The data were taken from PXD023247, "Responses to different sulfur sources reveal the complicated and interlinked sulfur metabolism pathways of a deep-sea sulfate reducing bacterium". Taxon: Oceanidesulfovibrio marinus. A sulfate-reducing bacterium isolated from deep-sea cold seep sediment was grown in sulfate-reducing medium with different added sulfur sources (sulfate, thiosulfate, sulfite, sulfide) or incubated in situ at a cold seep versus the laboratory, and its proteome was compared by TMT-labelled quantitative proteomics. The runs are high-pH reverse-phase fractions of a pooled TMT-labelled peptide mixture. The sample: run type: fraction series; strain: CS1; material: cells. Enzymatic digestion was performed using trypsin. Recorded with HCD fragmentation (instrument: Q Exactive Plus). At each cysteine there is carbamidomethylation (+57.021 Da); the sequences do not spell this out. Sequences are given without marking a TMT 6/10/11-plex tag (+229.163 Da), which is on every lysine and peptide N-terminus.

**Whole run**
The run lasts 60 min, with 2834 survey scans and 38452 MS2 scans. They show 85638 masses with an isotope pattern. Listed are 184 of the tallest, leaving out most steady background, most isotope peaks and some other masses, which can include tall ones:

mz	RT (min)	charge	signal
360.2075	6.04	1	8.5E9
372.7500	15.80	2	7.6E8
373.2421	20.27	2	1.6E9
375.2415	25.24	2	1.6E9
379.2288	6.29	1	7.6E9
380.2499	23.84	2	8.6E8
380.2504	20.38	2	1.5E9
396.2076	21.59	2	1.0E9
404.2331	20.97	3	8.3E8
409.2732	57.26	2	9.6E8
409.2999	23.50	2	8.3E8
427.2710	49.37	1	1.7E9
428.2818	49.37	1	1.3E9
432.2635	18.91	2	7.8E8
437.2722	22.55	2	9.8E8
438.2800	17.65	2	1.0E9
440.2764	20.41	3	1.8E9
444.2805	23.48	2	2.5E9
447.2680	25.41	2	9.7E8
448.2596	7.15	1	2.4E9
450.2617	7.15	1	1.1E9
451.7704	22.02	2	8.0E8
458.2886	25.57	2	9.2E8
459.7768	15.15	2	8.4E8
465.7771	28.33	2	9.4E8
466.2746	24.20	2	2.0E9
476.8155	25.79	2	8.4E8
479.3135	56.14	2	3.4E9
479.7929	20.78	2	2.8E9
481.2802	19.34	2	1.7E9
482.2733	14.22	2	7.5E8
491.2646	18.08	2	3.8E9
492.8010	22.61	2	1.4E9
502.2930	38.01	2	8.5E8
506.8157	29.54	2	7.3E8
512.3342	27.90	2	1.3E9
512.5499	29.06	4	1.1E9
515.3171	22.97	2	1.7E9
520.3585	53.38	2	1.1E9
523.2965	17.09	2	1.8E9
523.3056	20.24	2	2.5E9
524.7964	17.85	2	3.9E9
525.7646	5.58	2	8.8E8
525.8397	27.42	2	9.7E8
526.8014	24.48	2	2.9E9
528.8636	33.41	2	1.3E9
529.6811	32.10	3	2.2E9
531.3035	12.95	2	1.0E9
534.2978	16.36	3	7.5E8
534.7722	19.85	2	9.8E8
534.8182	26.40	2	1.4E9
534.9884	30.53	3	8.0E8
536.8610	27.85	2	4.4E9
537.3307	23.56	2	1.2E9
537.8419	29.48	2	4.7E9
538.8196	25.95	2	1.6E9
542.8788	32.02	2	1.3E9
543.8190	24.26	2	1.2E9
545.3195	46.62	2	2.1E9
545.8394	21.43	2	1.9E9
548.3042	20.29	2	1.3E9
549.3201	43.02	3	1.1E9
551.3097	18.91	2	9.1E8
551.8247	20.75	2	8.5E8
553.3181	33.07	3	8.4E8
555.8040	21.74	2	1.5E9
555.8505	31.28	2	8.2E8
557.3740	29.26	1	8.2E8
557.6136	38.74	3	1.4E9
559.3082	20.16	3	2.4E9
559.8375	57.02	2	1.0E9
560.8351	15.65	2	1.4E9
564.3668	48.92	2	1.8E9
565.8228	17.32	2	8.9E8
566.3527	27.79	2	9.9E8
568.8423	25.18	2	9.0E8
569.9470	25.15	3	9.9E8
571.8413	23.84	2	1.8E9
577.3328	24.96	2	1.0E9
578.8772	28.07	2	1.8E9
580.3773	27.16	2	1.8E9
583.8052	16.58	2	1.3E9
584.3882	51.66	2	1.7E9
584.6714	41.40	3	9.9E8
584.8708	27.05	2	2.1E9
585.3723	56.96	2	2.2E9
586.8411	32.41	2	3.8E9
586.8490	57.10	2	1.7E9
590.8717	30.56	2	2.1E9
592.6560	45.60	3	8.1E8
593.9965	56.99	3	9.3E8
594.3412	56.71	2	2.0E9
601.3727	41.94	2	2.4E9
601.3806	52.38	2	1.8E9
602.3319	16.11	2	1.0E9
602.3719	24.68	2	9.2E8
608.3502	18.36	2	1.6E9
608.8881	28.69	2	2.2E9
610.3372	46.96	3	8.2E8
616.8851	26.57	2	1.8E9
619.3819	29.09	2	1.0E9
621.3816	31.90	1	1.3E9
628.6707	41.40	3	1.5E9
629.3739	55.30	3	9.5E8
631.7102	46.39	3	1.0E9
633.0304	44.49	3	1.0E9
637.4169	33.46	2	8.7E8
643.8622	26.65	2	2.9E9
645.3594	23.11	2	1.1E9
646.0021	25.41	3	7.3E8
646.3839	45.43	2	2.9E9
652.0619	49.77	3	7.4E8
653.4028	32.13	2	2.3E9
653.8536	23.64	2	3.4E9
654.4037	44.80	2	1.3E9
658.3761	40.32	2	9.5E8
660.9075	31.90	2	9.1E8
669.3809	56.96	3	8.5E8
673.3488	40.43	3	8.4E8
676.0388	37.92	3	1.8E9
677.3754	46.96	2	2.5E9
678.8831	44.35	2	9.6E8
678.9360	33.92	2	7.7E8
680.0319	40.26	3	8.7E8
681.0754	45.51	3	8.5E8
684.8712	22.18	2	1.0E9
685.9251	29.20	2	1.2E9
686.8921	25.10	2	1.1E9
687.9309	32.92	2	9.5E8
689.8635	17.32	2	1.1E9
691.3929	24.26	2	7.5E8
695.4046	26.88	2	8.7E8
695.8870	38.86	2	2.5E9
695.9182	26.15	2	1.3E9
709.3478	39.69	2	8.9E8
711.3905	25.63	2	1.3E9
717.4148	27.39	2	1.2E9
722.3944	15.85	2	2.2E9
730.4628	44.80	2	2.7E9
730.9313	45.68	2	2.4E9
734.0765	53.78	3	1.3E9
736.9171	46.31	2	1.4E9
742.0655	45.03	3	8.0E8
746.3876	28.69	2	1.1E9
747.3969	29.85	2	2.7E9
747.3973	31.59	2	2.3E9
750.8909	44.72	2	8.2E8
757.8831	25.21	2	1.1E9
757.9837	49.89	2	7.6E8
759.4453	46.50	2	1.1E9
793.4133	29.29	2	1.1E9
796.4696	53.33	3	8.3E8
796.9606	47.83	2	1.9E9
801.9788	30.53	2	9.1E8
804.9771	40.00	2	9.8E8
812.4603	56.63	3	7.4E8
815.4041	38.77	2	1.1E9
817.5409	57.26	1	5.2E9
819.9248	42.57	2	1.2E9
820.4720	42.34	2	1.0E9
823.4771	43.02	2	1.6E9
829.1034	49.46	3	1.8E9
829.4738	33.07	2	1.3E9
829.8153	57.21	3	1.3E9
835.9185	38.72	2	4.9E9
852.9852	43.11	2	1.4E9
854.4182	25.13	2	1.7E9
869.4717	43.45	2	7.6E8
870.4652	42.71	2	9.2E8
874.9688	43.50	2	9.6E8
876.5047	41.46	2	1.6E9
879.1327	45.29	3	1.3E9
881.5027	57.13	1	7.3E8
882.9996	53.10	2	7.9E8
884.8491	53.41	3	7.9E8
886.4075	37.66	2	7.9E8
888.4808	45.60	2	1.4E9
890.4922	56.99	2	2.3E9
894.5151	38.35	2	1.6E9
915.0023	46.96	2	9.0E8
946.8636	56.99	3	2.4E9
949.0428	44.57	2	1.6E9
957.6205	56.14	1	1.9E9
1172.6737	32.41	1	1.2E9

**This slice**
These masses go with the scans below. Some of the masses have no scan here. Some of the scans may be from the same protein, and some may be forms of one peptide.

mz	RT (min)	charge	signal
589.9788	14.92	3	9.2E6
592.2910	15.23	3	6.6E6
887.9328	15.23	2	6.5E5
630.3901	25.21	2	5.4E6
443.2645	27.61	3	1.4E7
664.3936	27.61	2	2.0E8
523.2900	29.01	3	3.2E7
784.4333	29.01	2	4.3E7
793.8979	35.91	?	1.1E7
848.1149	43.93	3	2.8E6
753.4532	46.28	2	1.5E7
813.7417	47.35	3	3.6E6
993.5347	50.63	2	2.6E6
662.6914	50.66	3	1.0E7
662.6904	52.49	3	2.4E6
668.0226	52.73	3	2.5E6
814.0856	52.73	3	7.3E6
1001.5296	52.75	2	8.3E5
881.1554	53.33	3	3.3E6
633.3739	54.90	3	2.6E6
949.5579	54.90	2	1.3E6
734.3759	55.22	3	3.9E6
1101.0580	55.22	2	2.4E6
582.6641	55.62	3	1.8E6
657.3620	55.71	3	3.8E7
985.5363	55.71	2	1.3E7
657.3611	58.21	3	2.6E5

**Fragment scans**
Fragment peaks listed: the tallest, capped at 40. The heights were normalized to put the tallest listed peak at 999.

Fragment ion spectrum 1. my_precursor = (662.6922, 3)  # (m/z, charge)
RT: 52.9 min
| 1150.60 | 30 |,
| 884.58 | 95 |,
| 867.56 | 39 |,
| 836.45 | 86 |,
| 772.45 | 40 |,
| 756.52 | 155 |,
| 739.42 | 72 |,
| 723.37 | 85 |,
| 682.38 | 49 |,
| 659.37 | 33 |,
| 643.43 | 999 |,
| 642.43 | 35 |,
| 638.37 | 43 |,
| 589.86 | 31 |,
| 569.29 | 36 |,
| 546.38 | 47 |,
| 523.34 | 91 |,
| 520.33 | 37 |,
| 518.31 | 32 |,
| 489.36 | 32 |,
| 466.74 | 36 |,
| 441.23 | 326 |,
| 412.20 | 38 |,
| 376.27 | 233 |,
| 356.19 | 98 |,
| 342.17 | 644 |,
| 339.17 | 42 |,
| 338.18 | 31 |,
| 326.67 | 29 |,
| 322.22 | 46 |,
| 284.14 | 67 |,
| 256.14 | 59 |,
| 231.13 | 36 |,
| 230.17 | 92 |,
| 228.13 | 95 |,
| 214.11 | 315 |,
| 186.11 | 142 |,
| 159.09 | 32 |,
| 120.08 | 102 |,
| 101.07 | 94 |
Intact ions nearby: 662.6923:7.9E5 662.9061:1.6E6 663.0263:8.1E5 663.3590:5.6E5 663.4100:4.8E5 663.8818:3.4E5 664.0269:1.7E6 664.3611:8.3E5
Peak labels:
376.27 y(1)
120.08 imm F
101.07 imm Q
230.17 whole tag
523.34 y(2)
836.45 b(5)
723.37 b(4)
739.42 y(4)
638.37 y(3)
772.45 b(5)-CH4SO
659.37 b(4)-CH4SO
159.09 imm W
1150.60 y(7)
Proposed sequence: M[Oxidation]FQALPWQTDFK, probability 99%

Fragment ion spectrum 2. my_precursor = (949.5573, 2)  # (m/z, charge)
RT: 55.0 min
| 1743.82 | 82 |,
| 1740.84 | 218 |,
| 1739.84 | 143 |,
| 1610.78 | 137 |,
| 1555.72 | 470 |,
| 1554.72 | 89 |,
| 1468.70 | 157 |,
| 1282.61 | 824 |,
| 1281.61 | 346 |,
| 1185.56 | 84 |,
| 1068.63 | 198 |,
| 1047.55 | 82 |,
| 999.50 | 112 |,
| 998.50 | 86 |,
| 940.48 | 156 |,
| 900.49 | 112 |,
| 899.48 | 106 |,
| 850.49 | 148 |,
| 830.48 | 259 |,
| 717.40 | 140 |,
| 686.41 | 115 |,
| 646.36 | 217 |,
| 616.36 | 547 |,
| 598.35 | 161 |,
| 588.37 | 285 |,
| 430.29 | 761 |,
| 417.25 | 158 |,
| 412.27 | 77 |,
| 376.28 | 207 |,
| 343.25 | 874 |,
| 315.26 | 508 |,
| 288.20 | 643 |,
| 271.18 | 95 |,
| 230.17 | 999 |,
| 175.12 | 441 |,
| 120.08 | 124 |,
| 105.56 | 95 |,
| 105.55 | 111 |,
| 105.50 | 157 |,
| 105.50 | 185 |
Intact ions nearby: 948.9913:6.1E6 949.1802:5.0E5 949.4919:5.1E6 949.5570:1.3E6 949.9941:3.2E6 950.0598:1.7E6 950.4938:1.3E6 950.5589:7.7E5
Peak labels:
230.17 whole tag
830.48 b(6)
646.36 b(4)
376.28 y(1)
1068.63 y(7)
717.40 b(5)
120.08 imm F
686.41 y(3)
Proposed sequence: TLSDALPTAIFYK, probability 85%; or something else, probability 15%
Probably mixed in: ISWPGEFFSAEEIR, charge 2, m/z 948.99; its peaks: y(1) 175.12, y(2) 288.20, y(3) 417.25, b(2) 430.29, b(3) 616.36, b(6) 899.48, y(8) 998.50, y(11) 1281.61, y(13) 1554.72

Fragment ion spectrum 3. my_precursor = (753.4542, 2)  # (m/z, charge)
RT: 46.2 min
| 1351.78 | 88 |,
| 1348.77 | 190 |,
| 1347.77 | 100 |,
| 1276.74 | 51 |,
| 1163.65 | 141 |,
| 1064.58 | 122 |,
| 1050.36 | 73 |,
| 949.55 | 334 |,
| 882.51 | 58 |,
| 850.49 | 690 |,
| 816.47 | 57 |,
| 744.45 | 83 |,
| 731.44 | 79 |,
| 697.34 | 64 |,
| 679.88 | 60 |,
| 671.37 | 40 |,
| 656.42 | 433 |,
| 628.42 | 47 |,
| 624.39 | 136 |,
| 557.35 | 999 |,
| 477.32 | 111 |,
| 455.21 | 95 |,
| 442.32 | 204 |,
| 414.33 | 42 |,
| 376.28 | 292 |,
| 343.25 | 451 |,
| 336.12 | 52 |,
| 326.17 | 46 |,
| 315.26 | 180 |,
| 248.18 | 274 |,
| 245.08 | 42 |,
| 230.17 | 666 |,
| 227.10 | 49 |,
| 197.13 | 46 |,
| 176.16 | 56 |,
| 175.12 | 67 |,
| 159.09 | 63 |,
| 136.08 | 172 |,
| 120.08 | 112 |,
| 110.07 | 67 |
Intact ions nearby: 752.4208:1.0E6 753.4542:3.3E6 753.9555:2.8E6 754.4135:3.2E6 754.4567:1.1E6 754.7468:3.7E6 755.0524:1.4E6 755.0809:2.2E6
Peak labels:
557.35 b(3)
850.49 y(5)
230.17 whole tag
343.25 b(1)
656.42 b(4)
949.55 y(6)
376.28 y(1)
442.32 b(2)
315.26 a(1)
1163.65 y(8)
624.39 y(3)
1064.58 y(7)
120.08 imm F
477.32 y(2)
744.45 precursor-H2O 2+
882.51 b(6)
227.10 PE internal
628.42 a(4)
326.17 VPE internal
197.13 VP internal
414.33 a(2)
Proposed sequence: LVDVPEFTK, probability 99%

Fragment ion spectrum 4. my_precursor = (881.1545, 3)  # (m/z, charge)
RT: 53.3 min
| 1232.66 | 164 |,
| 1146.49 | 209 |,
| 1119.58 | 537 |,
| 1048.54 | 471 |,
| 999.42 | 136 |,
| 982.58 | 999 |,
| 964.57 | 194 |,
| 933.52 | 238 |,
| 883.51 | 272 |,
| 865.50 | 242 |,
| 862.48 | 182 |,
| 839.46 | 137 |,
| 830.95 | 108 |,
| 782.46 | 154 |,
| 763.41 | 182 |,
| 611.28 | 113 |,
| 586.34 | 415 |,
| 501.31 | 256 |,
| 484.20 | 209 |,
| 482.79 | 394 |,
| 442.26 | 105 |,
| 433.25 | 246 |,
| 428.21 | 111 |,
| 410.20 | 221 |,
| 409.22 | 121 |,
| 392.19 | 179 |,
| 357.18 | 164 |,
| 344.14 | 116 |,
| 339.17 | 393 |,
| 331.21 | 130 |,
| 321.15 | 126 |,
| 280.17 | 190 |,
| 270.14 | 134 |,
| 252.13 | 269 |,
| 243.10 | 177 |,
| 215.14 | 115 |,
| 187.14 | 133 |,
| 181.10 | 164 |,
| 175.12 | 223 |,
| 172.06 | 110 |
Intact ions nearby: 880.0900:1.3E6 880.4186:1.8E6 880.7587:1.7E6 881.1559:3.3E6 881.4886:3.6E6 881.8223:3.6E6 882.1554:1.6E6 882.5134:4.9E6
Peak labels:
982.58 b(8)
1119.58 y(11)
1048.54 y(10)
586.34 b(4)
883.51 b(7)
252.13 PTA-H2O internal
501.31 y(5)
865.50 b(7)-H2O
933.52 y(9)
175.12 y(1)
964.57 b(8)-H2O
763.41 y(7)
862.48 y(8)
357.18 PTAS internal
1232.66 y(12)
782.46 b(6)
270.14 PTA internal
331.21 y(3)
428.21 PTASA internal
Proposed sequence: GLGEPVTVPTASAIAN[Deamidated]AVFDAVGVR, probability 99%

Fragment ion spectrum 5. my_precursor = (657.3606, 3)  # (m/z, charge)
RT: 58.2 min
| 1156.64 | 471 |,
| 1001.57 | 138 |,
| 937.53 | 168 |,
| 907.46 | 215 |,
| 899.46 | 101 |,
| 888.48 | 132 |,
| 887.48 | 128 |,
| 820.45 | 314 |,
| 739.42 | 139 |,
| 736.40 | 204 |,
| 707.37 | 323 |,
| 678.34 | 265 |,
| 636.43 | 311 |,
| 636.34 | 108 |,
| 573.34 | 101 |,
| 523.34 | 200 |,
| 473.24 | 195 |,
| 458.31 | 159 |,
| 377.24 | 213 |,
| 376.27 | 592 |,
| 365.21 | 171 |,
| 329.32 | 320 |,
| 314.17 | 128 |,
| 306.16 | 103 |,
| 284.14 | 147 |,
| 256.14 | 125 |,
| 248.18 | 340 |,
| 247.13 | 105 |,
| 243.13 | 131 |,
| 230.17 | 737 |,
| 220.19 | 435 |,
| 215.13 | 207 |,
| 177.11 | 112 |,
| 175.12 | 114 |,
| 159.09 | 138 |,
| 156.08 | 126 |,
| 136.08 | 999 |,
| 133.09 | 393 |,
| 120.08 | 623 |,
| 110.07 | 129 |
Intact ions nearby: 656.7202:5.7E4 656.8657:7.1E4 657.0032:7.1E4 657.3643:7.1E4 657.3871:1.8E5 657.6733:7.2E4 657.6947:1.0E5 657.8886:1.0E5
Compared with scan 1, this peptide measures about 15.99 Da lighter. The peaks in common include scan 1's y(1), y(2) and y(4). Moved by the same mass: that scan's b(4) to 707.37, b(5) to 820.45.
Peak labels:
230.17 whole tag
120.08 imm F
376.27 y(1)
707.37 b(4)
820.45 b(5)
523.34 y(2)
739.42 y(4)
159.09 imm W
636.34 b(3)
Proposed sequence: MFQALPWQTDFK, probability 98%

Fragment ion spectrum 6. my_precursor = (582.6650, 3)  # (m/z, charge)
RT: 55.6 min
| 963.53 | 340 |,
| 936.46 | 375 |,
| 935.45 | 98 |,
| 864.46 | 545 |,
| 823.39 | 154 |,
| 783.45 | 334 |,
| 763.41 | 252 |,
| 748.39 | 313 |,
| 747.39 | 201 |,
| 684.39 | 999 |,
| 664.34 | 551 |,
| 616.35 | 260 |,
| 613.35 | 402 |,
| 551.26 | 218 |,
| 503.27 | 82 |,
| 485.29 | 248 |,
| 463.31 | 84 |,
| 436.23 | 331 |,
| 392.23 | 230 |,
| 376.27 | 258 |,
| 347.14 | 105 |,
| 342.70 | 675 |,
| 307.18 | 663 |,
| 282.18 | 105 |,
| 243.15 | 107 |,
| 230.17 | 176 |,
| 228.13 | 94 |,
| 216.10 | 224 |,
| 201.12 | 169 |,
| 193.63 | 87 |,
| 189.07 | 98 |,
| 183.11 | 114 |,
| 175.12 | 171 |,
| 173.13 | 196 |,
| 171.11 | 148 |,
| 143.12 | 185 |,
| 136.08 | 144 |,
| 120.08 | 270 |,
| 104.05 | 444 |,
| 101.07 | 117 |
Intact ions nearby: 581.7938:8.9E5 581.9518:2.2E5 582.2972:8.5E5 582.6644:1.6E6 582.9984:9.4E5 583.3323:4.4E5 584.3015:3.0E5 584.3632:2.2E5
Peak labels:
684.39 b(5)
664.34 y(5)
864.46 y(7)
613.35 b(4)
963.53 y(8)
783.45 b(6)
436.23 y(3)
120.08 imm F
763.41 y(6)
485.29 b(3)
551.26 y(4)
173.13 VT-CO internal
143.12 AV-CO internal
230.17 whole tag
175.12 y(1)
201.12 VT internal
171.11 AV internal
101.07 imm Q
183.11 VT-H2O internal
Proposed sequence: SPAQAVVTVIDNFR, probability 99%

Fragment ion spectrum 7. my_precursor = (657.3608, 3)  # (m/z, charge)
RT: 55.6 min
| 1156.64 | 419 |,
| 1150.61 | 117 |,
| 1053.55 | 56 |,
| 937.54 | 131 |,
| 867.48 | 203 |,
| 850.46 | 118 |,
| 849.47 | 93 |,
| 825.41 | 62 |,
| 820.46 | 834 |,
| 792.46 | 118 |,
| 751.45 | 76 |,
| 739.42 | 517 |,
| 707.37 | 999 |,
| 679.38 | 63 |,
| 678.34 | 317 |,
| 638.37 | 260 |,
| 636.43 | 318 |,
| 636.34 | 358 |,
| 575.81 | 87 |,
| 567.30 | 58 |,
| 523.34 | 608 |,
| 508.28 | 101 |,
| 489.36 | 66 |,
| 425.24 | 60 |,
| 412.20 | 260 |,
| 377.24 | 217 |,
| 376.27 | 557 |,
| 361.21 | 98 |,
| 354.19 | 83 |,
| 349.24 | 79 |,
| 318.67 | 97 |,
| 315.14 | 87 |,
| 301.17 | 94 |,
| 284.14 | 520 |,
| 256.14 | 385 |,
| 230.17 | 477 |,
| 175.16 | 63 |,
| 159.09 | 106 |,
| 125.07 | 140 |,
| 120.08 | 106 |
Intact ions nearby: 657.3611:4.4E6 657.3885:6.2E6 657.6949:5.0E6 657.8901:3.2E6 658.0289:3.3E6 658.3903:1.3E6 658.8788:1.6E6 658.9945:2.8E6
Same precursor as scan 5, but 3 min earlier. The peaks in common include that scan's b(3), b(4), b(5), y(1), y(2) and y(4).
Peak labels:
707.37 b(4)
820.46 b(5)
523.34 y(2)
376.27 y(1)
284.14 PW internal
739.42 y(4)
230.17 whole tag
256.14 PW-CO internal
636.34 b(3)
412.20 PWQ internal
638.37 y(3)
867.48 y(5)
792.46 a(5)
850.46 y(5)-NH3
1150.61 y(7)
159.09 imm W
120.08 imm F
508.28 b(2)
361.21 b(1)
849.47 y(5)-H2O
575.81 y(7) 2+
315.14 WQ internal
679.38 a(4)
425.24 y(5)-H2O 2+
1053.55 y(6)
Proposed sequence: MFQALPWQTDFK, probability 99%

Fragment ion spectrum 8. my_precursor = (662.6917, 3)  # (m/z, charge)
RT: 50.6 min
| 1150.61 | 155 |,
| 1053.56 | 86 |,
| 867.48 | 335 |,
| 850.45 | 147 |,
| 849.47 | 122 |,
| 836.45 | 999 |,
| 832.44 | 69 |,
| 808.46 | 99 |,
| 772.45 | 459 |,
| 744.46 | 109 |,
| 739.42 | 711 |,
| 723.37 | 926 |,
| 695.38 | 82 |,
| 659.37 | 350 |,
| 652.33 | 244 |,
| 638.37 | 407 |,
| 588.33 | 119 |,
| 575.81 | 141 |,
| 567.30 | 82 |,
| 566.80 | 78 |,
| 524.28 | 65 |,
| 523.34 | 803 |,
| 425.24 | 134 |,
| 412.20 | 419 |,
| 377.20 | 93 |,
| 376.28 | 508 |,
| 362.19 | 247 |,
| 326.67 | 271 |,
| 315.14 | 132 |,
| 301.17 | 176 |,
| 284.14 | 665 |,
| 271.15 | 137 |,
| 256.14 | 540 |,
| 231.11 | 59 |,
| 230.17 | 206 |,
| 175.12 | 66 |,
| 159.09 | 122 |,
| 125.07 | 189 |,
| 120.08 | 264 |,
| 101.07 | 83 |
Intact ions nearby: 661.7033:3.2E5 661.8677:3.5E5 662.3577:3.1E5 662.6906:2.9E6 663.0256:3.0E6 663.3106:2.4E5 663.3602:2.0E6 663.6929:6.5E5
The same precursor as scan 1, but 2 min earlier. The peaks in common include that scan's b(4), b(5), y(1), y(2), y(3), y(4) and y(7).
Peak labels:
836.45 b(5)
723.37 b(4)
523.34 y(2)
739.42 y(4)
284.14 PW internal
256.14 PW-CO internal
376.28 y(1)
772.45 b(5)-CH4SO
412.20 PWQ internal
638.37 y(3)
659.37 b(4)-CH4SO
867.48 y(5)
120.08 imm F
652.33 b(3)
230.17 whole tag
1150.61 y(7)
850.45 y(5)-NH3
575.81 y(7) 2+
425.24 y(5)-H2O 2+
315.14 WQ internal
159.09 imm W
849.47 y(5)-H2O
588.33 b(3)-CH4SO
808.46 a(5)
377.20 b(1)
1053.56 y(6)
101.07 imm Q
567.30 y(7)-H2O 2+ isotope
695.38 a(4)
566.80 y(7)-H2O 2+
524.28 b(2)
Proposed sequence: M[Oxidation]FQALPWQTDFK, probability 99%

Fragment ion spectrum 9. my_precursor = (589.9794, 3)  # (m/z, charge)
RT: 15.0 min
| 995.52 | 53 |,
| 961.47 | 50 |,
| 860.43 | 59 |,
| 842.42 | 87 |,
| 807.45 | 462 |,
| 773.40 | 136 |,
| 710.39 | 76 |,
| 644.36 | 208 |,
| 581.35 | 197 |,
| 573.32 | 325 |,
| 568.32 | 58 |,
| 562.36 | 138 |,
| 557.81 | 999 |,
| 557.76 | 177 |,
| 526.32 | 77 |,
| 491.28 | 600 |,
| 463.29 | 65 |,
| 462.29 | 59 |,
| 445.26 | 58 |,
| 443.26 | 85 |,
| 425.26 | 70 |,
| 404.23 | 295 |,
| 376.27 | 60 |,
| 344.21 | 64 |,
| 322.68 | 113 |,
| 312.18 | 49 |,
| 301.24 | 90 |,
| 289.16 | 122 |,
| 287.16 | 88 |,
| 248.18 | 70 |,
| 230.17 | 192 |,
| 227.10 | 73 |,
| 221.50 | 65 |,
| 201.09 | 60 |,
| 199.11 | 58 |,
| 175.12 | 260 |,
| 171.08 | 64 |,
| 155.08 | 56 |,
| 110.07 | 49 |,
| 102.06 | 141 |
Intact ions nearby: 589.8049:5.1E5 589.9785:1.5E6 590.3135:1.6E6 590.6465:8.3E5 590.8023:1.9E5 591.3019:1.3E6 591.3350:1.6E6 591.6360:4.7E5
Peak labels:
807.45 y(7)
573.32 b(4)
404.23 y(7) 2+
175.12 y(1)
644.36 b(5)
581.35 y(5)
230.17 whole tag
102.06 imm E
773.40 b(6)
842.42 b(7)-H2O
710.39 y(6)
227.10 PE internal
425.26 y(3)
201.09 AE internal
860.43 b(7)
199.11 TP internal
445.26 b(3)
995.52 y(9)
961.47 b(8)
110.07 imm H
312.18 y(2)
Proposed sequence: SAGQAESTPEGVIHR, probability 99%

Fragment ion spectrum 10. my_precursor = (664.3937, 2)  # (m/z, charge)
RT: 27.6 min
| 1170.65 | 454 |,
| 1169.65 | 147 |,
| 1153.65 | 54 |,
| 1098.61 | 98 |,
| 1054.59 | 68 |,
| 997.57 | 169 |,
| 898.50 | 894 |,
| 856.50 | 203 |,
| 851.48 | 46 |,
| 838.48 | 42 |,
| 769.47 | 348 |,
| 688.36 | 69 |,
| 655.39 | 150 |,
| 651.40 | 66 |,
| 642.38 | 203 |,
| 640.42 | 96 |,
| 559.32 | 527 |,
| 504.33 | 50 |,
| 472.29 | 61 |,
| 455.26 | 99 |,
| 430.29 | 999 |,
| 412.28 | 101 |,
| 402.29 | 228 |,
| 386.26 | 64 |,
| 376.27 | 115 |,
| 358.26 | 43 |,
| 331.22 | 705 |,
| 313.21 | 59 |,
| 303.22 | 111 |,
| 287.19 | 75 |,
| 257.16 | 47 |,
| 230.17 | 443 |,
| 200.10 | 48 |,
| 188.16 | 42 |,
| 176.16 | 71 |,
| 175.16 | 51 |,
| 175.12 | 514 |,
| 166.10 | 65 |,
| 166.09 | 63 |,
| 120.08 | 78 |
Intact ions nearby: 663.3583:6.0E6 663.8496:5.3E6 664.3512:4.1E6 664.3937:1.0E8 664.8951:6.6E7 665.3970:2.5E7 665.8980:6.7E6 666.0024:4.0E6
Peak labels:
430.29 b(2)
898.50 y(8)
331.22 b(1)
559.32 y(5)
175.12 y(1)
230.17 whole tag
769.47 b(5)
402.29 a(2)
856.50 b(6)
997.57 y(9)
655.39 precursor-H2O 2+
303.22 a(1)
412.28 b(2)-H2O
455.26 y(4)-NH3
640.42 b(4)
688.36 y(6)
1054.59 b(8)
472.29 y(4)
257.16 y(2)-NH3
838.48 b(6)-H2O
Proposed sequence: TVPIESPTVR, probability 99%

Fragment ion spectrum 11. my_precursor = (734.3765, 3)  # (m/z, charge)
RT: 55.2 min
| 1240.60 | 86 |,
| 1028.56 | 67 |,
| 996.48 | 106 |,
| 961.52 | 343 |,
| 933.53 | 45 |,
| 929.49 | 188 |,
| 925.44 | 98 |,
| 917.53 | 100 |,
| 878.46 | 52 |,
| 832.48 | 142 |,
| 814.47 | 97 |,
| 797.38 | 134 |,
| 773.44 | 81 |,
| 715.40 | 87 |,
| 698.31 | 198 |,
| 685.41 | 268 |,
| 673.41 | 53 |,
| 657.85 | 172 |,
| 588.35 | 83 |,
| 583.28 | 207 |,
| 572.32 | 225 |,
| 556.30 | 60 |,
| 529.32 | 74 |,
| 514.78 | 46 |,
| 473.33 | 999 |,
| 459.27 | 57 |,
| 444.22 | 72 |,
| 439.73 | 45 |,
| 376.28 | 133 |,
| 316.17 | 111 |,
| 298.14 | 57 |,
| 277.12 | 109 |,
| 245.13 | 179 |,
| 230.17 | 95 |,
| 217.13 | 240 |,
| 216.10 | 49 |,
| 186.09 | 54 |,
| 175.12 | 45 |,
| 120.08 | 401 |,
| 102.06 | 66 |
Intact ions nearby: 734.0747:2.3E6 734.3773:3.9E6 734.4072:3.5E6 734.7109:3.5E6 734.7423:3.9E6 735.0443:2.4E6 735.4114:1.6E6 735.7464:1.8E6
Peak labels:
120.08 imm F
961.52 b(6)
685.41 b(4)
217.13 PF-CO internal
572.32 b(3)
583.28 y(5)
698.31 y(6)
245.13 PF internal
832.48 b(5)
797.38 y(7)
316.17 PFA internal
277.12 FE internal
996.48 y(9)
925.44 y(8)
814.47 b(5)-H2O
230.17 whole tag
1240.60 y(11)
444.22 PFAQ internal
102.06 imm E
933.53 a(6)
175.12 y(1)
Proposed sequence: LNDIFEPFAQVDGSYTR, probability 99%

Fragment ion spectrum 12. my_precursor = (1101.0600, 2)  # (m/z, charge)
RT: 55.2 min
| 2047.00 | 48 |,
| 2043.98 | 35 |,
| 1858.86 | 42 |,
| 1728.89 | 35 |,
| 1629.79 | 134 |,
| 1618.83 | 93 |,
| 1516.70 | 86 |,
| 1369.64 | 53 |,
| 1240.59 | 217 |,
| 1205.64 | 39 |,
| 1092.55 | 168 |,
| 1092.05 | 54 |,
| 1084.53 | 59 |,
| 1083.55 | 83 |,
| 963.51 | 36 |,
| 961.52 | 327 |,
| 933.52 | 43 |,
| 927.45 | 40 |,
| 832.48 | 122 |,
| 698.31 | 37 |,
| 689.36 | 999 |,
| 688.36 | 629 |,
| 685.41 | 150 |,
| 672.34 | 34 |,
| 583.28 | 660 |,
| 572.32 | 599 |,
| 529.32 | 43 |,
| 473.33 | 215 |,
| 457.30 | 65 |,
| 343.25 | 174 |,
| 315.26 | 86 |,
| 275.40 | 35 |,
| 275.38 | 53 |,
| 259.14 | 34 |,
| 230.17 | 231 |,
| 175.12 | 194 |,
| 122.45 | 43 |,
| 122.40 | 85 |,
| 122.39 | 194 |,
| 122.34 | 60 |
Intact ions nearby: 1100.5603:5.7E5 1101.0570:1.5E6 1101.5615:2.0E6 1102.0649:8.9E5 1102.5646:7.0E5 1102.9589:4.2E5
The same neutral mass as scan 11, in a different charge state and at about the same time. Shared peaks include scan 11's b(3), b(4), b(5), b(6), y(1), y(5), y(6) and y(11).
Peak labels:
583.28 y(5)
572.32 b(3)
961.52 b(6)
230.17 whole tag
1240.59 y(11)
175.12 y(1)
343.25 b(1)
1092.55 precursor-NH3 2+
685.41 b(4)
1629.79 y(14)
832.48 b(5)
1618.83 b(12)
315.26 a(1)
1516.70 y(13)
457.30 b(2)
1092.05 precursor-H2O 2+
1369.64 y(12)
933.52 a(6)
1858.86 y(16)
1205.64 b(8)
698.31 y(6)
259.14 y(2)-NH3
Proposed sequence: LNDIFEPFAQVDGSYTR, probability 99%

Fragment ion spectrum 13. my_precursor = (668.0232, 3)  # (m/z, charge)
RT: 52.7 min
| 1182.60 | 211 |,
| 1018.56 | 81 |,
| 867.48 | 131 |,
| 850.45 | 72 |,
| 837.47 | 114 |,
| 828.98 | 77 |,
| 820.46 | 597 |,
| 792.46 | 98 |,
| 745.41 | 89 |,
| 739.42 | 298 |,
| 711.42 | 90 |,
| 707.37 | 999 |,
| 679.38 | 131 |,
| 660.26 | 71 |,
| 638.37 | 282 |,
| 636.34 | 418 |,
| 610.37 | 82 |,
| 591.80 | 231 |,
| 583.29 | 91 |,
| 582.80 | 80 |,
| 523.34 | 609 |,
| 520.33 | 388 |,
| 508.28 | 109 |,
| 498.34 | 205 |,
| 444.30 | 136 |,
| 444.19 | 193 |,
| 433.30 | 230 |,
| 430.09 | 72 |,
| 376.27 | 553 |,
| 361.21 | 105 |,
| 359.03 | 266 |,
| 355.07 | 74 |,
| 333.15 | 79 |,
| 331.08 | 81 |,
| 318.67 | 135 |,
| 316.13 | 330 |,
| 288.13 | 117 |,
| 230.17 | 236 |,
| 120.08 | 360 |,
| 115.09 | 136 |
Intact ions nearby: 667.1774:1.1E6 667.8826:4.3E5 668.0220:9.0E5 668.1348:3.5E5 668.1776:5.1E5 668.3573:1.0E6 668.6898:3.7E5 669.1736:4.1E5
Relative to scan 7, the neutral mass is about 31.99 Da heavier. The peaks in common include scan 7's b(3), b(4), b(5), y(1), y(2), y(3), y(4) and y(5). Shifted by that mass, divided by the ion's charge: scan 7's y(7) to 1182.60, y(7) 2+ to 591.80.
Peak labels:
707.37 b(4)
523.34 y(2)
820.46 b(5)
376.27 y(1)
636.34 b(3)
120.08 imm F
316.13 PW[Dioxidation] internal
739.42 y(4)
638.37 y(3)
230.17 whole tag
591.80 y(7) 2+
1182.60 y(7)
444.19 PW[Dioxidation]Q internal
679.38 a(4)
867.48 y(5)
288.13 PW[Dioxidation]-CO internal
508.28 b(2)
361.21 b(1)
792.46 a(5)
583.29 y(7)-NH3 2+
582.80 y(7)-H2O 2+
850.45 y(5)-NH3
660.26 PW[Dioxidation]QTD internal
Proposed sequence: MFQALPW[Dioxidation]QTDFK, probability 90%

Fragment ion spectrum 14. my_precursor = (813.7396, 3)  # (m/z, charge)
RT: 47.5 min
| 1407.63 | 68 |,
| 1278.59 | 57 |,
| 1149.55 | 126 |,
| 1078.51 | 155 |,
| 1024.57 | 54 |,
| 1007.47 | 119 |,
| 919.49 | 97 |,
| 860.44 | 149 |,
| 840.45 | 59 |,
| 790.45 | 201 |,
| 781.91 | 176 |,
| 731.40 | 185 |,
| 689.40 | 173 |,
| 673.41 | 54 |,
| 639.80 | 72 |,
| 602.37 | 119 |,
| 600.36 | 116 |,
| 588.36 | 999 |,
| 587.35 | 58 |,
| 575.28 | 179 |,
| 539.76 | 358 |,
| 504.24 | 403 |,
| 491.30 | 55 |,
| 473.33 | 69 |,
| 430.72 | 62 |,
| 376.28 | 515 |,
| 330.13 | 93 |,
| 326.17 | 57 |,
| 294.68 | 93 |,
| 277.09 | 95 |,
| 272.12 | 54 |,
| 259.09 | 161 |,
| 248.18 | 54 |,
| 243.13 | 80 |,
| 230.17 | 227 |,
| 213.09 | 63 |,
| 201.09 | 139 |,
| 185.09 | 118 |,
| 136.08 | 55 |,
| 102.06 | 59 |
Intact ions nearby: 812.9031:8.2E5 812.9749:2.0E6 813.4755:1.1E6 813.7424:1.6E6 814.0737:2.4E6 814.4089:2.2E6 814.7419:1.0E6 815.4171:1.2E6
Peak labels:
588.36 y(3)
376.28 y(1)
230.17 whole tag
790.45 y(5)
731.40 b(4)
689.40 y(4)
259.09 EE internal
1078.51 b(7)
860.44 b(5)
201.09 AE internal
1149.55 b(8)
1007.47 b(6)
185.09 PD-CO internal
600.36 b(3)
919.49 y(6)
277.09 EM[Oxidation] internal
294.68 y(3) 2+
330.13 AEE internal
243.13 EL internal
1407.63 b(10)
213.09 PD internal
102.06 imm E
1278.59 b(9)
491.30 y(2)
272.12 AAE internal
Proposed sequence: EQLMEM[Oxidation]AAEELETTPDK, probability 99%

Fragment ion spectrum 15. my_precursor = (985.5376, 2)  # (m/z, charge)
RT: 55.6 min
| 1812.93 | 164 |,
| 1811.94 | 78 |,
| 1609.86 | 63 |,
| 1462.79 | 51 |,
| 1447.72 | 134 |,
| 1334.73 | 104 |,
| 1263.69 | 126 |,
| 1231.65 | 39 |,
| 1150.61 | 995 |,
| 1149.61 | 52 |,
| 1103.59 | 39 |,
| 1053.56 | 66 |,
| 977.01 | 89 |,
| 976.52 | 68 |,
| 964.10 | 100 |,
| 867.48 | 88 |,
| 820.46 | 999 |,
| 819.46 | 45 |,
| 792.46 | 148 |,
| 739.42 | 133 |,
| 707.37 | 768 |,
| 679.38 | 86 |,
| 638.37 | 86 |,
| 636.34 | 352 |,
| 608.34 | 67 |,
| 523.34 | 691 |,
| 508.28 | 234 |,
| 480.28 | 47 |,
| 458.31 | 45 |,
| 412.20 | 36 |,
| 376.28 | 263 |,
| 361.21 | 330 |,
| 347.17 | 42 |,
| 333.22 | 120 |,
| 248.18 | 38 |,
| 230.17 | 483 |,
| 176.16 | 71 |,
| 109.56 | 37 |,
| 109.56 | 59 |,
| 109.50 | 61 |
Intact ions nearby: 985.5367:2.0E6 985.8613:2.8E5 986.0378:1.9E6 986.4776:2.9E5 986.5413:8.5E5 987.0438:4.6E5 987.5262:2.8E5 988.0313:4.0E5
Same neutral mass as scan 7, at another charge and at about the same time. The peaks in common include that scan's b(5), y(1), y(2), y(3), y(4), y(5), y(6) and y(7).
Peak labels:
820.46 b(5)
1150.61 y(7)
707.37 b(4)
523.34 y(2)
230.17 whole tag
636.34 b(3)
361.21 b(1)
376.28 y(1)
508.28 b(2)
792.46 a(5)
1447.72 b(10)
739.42 y(4)
1263.69 y(8)
333.22 a(1)
1334.73 y(9)
867.48 y(5)
638.37 y(3)
679.38 a(4)
976.52 precursor-H2O 2+
608.34 a(3)
1053.56 y(6)
1609.86 y(11)
1462.79 y(10)
480.28 a(2)
347.17 FQA internal
1231.65 b(8)
1103.59 b(7)
412.20 PWQ internal
Proposed sequence: MFQALPWQTDFK, probability 99%

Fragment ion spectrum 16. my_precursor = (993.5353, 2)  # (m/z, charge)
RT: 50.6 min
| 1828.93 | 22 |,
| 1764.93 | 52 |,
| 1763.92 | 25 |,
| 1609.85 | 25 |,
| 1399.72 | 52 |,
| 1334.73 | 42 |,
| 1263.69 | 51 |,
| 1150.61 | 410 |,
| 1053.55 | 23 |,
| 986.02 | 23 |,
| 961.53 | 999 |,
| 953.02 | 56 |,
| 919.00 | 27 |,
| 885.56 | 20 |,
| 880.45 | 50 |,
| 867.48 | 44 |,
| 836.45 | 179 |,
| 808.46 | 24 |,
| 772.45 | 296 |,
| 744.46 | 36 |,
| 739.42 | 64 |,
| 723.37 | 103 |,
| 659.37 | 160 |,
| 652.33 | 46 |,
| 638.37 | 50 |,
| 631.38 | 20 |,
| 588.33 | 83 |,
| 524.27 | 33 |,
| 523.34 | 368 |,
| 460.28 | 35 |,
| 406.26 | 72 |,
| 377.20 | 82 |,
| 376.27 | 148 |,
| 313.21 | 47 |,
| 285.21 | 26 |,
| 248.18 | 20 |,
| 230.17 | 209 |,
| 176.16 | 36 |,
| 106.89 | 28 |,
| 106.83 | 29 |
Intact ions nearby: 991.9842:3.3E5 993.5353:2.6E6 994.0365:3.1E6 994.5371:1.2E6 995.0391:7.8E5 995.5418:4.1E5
Same neutral mass as scan 1, at another charge, but 2 min earlier. The peaks in common include that scan's b(4), b(5), y(1), y(2), y(3), y(4) and y(7).
Peak labels:
961.53 precursor-CH4SO 2+
1150.61 y(7)
523.34 y(2)
772.45 b(5)-CH4SO
230.17 whole tag
836.45 b(5)
659.37 b(4)-CH4SO
376.27 y(1)
723.37 b(4)
588.33 b(3)-CH4SO
377.20 b(1)
739.42 y(4)
1399.72 b(10)-CH4SO
1263.69 y(8)
638.37 y(3)
652.33 b(3)
867.48 y(5)
1334.73 y(9)
460.28 b(2)-CH4SO
524.27 b(2)
1609.85 y(11)
808.46 a(5)
1053.55 y(6)
Proposed sequence: M[Oxidation]FQALPWQTDFK, probability 99%

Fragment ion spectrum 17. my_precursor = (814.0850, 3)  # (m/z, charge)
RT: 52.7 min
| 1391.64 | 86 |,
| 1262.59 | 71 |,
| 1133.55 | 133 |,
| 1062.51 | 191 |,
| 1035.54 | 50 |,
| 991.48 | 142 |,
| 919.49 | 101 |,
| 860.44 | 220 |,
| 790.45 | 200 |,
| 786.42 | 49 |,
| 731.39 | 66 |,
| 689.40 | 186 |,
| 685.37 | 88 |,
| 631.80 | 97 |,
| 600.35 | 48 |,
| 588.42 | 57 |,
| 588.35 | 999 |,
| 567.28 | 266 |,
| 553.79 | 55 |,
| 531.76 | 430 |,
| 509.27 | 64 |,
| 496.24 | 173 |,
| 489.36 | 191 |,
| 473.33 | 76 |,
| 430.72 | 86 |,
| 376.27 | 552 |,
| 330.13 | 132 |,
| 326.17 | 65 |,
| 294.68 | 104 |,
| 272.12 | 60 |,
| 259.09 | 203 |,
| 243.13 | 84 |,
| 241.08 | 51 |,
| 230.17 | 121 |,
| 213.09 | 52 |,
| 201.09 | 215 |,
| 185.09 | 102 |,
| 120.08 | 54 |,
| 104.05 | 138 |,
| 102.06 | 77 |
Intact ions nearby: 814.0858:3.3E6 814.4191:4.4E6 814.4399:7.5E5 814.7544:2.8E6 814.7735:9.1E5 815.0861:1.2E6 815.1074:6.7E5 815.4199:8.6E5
Peak labels:
588.35 y(3)
376.27 y(1)
860.44 b(5)
201.09 AE internal
259.09 EE internal
790.45 y(5)
689.40 y(4)
104.05 imm M
330.13 AEE internal
230.17 whole tag
294.68 y(3) 2+
185.09 PD-CO internal
919.49 y(6)
243.13 EL internal
102.06 imm E
731.39 b(4)
272.12 AAE internal
213.09 PD internal
241.08 EE-H2O internal
600.35 b(3)
Proposed sequence: EQLMEM[Oxidation]AAEELETTPDK via the M+1 peak, probability 70%; or EQLMEMAAEELETTP[Oxidation]DK via the M+1 peak, probability 15%
Localization is not certain.

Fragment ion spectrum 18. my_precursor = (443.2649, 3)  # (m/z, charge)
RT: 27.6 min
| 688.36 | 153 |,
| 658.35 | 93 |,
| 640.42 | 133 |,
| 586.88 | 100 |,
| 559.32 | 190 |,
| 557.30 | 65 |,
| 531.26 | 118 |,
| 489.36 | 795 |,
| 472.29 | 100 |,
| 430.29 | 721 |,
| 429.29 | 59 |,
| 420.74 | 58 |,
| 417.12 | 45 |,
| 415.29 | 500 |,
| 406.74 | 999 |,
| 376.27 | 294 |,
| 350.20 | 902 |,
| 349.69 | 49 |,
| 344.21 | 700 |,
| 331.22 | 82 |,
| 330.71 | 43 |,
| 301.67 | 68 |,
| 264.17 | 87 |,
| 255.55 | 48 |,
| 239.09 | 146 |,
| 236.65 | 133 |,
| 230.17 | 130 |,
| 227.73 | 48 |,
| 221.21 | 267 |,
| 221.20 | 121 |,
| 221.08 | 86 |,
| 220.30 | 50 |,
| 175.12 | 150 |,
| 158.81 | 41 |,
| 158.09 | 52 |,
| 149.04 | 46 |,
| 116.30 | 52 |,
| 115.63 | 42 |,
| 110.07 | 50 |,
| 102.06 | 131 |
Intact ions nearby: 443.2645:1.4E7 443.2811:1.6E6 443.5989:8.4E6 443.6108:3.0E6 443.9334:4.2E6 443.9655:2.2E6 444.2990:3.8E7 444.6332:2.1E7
The same neutral mass as scan 10, in a different charge state and at about the same time. The peaks in common include that scan's b(1), b(2), b(4), y(1), y(4), y(5) and y(6).
Peak labels:
430.29 b(2)
559.32 y(5)
688.36 y(6)
175.12 y(1)
236.65 y(4) 2+
640.42 b(4)
102.06 imm E
230.17 whole tag
472.29 y(4)
331.22 b(1)
158.09 y(1)-NH3
Proposed sequence: TVPIESPTVR, probability 99%

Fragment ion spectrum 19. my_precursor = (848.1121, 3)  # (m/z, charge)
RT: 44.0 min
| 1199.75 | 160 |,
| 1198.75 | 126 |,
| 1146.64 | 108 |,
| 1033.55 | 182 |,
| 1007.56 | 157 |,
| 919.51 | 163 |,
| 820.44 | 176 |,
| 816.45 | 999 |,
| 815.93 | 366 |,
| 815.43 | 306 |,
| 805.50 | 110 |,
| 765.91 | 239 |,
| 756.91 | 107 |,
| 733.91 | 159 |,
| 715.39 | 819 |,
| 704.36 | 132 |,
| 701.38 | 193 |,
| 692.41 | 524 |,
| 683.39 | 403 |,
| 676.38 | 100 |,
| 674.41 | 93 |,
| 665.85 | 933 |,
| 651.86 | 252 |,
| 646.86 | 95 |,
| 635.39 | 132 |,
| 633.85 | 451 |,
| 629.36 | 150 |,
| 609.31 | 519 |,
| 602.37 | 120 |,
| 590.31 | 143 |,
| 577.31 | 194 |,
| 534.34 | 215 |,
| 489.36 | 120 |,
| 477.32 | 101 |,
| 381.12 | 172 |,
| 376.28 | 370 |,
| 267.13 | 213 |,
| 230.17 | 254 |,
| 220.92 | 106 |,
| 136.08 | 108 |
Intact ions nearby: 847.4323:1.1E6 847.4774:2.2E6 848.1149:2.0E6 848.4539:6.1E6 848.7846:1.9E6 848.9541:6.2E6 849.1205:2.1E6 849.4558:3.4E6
Peak labels:
692.41 y(5)
376.28 y(1)
230.17 whole tag
534.34 y(3)
1033.55 b(8)
820.44 b(6)
919.51 b(7)
1007.56 y(8)
635.39 y(4)
805.50 y(6)
1146.64 b(9)
477.32 y(2)
676.38 b(4)
674.41 y(5)-H2O
Proposed sequence: LFADGSVNLNM[Oxidation]GASDIGTGTK, probability 99%

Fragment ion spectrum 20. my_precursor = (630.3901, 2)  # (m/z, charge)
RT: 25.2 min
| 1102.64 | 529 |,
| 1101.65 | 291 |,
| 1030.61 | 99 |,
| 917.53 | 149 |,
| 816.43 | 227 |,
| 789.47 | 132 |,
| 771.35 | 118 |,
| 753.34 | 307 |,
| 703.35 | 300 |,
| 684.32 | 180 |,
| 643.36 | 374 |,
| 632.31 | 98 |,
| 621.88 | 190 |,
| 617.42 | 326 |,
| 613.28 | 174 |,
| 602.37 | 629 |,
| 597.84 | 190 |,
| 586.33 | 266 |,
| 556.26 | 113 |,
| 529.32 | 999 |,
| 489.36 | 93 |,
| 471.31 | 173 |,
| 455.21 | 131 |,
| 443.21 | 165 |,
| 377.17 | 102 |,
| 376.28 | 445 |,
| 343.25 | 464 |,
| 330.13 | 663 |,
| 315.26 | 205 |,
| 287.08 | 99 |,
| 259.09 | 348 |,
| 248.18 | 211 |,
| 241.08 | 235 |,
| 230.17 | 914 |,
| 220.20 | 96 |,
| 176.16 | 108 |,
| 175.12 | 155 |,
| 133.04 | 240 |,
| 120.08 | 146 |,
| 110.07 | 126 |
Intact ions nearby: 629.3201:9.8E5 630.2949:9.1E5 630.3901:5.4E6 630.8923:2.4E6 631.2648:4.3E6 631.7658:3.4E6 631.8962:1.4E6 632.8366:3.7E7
Peak labels:
230.17 whole tag
343.25 b(1)
376.28 y(1)
643.36 b(4)
617.42 y(3)
315.26 a(1)
621.88 precursor-NH3 2+
471.31 b(2)
917.53 y(6)
789.47 y(5)
489.36 y(2)
Proposed sequence: LQGDQLK, probability 98%

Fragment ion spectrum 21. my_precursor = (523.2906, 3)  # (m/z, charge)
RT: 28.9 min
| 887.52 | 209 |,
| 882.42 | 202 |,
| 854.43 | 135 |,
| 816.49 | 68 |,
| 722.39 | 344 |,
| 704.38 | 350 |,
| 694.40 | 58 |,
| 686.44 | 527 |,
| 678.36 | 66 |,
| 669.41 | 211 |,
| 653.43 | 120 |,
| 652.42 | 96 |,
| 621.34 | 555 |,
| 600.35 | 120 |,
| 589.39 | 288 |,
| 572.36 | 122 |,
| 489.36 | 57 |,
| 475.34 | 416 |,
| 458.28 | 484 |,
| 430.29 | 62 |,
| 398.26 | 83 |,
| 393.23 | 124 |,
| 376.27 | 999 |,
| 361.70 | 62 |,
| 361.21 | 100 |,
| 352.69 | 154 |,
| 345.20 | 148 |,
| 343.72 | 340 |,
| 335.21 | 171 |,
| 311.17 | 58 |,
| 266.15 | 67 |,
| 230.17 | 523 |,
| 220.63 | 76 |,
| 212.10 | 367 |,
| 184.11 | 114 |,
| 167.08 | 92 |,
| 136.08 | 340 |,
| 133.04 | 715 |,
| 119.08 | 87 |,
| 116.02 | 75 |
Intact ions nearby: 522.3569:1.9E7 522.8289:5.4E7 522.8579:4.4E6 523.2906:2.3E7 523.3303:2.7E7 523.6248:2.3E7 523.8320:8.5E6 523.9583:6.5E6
Peak labels:
376.27 y(1)
133.04 imm C(cam)
621.34 b(3)
686.44 y(4)
230.17 whole tag
458.28 b(2)
475.34 y(2)
212.10 PN internal
704.38 b(4)-H2O
722.39 b(4)
343.72 y(4) 2+
136.08 imm Y
589.39 y(3)
669.41 y(4)-NH3
882.42 b(5)
335.21 y(4)-NH3 2+
345.20 b(1)
854.43 a(5)
572.36 y(3)-NH3
184.11 PN-CO internal
430.29 a(2)
694.40 a(4)
311.17 PNV internal
Proposed sequence: DLYTCPNVK, probability 99%

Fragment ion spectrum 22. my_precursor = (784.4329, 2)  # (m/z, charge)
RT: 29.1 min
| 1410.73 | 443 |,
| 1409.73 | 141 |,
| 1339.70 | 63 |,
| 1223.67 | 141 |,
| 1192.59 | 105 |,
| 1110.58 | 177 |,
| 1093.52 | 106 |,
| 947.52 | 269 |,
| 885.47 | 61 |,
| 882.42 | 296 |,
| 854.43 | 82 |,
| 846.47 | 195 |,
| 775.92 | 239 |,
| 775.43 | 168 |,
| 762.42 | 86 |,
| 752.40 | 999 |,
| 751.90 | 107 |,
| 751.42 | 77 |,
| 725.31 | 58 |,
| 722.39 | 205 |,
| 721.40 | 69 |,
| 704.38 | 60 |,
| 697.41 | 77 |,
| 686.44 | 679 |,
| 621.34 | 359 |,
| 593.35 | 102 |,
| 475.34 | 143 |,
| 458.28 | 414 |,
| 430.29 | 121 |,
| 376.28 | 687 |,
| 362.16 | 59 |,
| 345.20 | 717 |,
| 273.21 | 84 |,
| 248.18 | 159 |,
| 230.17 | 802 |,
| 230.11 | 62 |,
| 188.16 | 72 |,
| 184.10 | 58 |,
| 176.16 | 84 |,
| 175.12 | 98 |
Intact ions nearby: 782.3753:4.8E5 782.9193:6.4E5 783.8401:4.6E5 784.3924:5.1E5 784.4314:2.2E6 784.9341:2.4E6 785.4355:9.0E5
Same neutral mass as scan 21, at another charge and at about the same time. Shared peaks include that scan's b(1), b(2), b(3), b(4), b(5), y(1), y(2) and y(4).
Peak labels:
230.17 whole tag
345.20 b(1)
376.28 y(1)
686.44 y(4)
458.28 b(2)
621.34 b(3)
882.42 b(5)
947.52 y(6)
775.92 precursor-NH3 2+
722.39 b(4)
846.47 y(5)
1110.58 y(7)
775.43 precursor-H2O 2+
475.34 y(2)
1223.67 y(8)
430.29 a(2)
1093.52 b(7)
1192.59 b(8)
593.35 a(3)
854.43 a(5)
704.38 b(4)-H2O
Proposed sequence: DLYTCPNVK, probability 99%

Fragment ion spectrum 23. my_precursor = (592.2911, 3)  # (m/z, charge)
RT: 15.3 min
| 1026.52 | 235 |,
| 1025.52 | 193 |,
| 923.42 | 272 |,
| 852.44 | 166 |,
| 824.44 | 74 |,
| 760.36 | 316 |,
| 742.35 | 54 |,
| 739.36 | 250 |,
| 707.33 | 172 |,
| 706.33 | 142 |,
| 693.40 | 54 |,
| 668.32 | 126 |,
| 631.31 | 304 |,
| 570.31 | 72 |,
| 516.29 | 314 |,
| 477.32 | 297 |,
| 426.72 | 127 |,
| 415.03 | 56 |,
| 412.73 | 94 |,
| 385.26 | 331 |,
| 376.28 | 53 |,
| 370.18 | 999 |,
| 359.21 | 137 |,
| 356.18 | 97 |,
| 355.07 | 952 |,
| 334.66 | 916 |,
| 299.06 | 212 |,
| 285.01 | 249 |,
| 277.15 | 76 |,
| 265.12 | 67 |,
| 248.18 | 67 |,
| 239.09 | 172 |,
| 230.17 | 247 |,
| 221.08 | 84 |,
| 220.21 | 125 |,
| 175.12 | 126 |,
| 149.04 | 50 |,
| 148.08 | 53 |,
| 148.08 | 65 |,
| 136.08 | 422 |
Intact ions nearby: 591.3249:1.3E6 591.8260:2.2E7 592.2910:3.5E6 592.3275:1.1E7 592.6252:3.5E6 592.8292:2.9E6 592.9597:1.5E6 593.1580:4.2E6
Peak labels:
370.18 b(5) 2+
334.66 b(4) 2+
136.08 imm Y
760.36 y(7)
516.29 y(5)
631.31 y(6)
923.42 y(8)
739.36 b(5)
230.17 whole tag
852.44 b(6)
426.72 b(6) 2+
668.32 b(4)
175.12 y(1)
277.15 b(3) 2+
824.44 a(6)
742.35 y(7)-H2O
Proposed sequence: AHDDALYEDGGVQR, probability 99%

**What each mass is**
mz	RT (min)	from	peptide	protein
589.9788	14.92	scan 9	SAGQAESTPEGVIHR	histidine kinase (A0ABX6NIZ8)
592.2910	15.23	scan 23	AHDDALYEDGGVQR	histidine kinase (A0ABX6NIZ8)
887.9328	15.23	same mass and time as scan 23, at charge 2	AHDDALYEDGGVQR	histidine kinase (A0ABX6NIZ8)
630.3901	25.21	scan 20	LQGDQLK	Probable membrane transporter protein (A0A6P1ZBQ2)
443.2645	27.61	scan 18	TVPIESPTVR	Xanthine dehydrogenase family protein molybdopterin-binding subunit (A0A6P1ZHZ8)
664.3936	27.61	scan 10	TVPIESPTVR	Xanthine dehydrogenase family protein molybdopterin-binding subunit (A0A6P1ZHZ8)
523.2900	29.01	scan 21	DLYTCPNVK	Xanthine dehydrogenase family protein molybdopterin-binding subunit (A0A6P1ZHZ8)
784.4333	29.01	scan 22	DLYTCPNVK	Xanthine dehydrogenase family protein molybdopterin-binding subunit (A0A6P1ZHZ8)
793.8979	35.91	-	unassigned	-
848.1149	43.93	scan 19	LFADGSVNLNM[Oxidation]GASDIGTGTK	Xanthine dehydrogenase family protein molybdopterin-binding subunit (A0A6P1ZHZ8)
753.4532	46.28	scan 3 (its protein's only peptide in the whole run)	LVDVPEFTK	Crp/Fnr family transcriptional regulator (A0ABX6NDU6) (rests on one peptide)
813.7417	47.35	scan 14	EQLMEM[Oxidation]AAEELETTPDK	Xanthine dehydrogenase family protein molybdopterin-binding subunit (A0A6P1ZHZ8)
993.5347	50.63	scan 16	M[Oxidation]FQALPWQTDFK	Probable membrane transporter protein (A0A6P1ZBQ2)
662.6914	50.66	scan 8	M[Oxidation]FQALPWQTDFK	Probable membrane transporter protein (A0A6P1ZBQ2)
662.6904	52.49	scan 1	M[Oxidation]FQALPWQTDFK	Probable membrane transporter protein (A0A6P1ZBQ2)
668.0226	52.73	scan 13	MFQALPW[Dioxidation]QTDFK	Probable membrane transporter protein (A0A6P1ZBQ2)
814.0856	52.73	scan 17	EQLMEM[Oxidation]AAEELETTPDK via the M+1 peak (site uncertain)	Xanthine dehydrogenase family protein molybdopterin-binding subunit (A0A6P1ZHZ8)
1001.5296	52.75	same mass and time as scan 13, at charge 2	MFQALPW[Dioxidation]QTDFK	Probable membrane transporter protein (A0A6P1ZBQ2)
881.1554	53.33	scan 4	GLGEPVTVPTASAIAN[Deamidated]AVFDAVGVR	Xanthine dehydrogenase family protein molybdopterin-binding subunit (A0A6P1ZHZ8)
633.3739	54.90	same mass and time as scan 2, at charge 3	TLSDALPTAIFYK	histidine kinase (A0ABX6NIZ8)
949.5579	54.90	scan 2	TLSDALPTAIFYK	histidine kinase (A0ABX6NIZ8)
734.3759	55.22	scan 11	LNDIFEPFAQVDGSYTR	histidine kinase (A0ABX6NIZ8)
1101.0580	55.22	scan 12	LNDIFEPFAQVDGSYTR	histidine kinase (A0ABX6NIZ8)
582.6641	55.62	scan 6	SPAQAVVTVIDNFR	histidine kinase (A0ABX6NIZ8)
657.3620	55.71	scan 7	MFQALPWQTDFK	Probable membrane transporter protein (A0A6P1ZBQ2)
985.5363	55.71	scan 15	MFQALPWQTDFK	Probable membrane transporter protein (A0A6P1ZBQ2)
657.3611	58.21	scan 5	MFQALPWQTDFK	Probable membrane transporter protein (A0A6P1ZBQ2)

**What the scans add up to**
- Scans 1, 5, 7, 8, 13, 15, 16 and 20: 2 peptides of Probable membrane transporter protein (DQK91_17830, A0A6P1ZBQ2). These scans cover residues 163-174 and 274-280 of its 312 residues.
- Scans 2, 6, 9, 11, 12 and 23: 5 peptides of histidine kinase (E8L03_17705, A0ABX6NIZ8). These scans cover residues 56-70, 186-198, 241-254, 526-539 and 621-637 of its 824 residues.
- Scans 4, 10, 14, 17, 18, 19, 21 and 22: 5 peptides of Xanthine dehydrogenase family protein molybdopterin-binding subunit (DQK91_14275, A0A6P1ZHZ8). These scans cover residues 350-358, 482-502, 541-550, 558-574 and 729-753 of its 772 residues.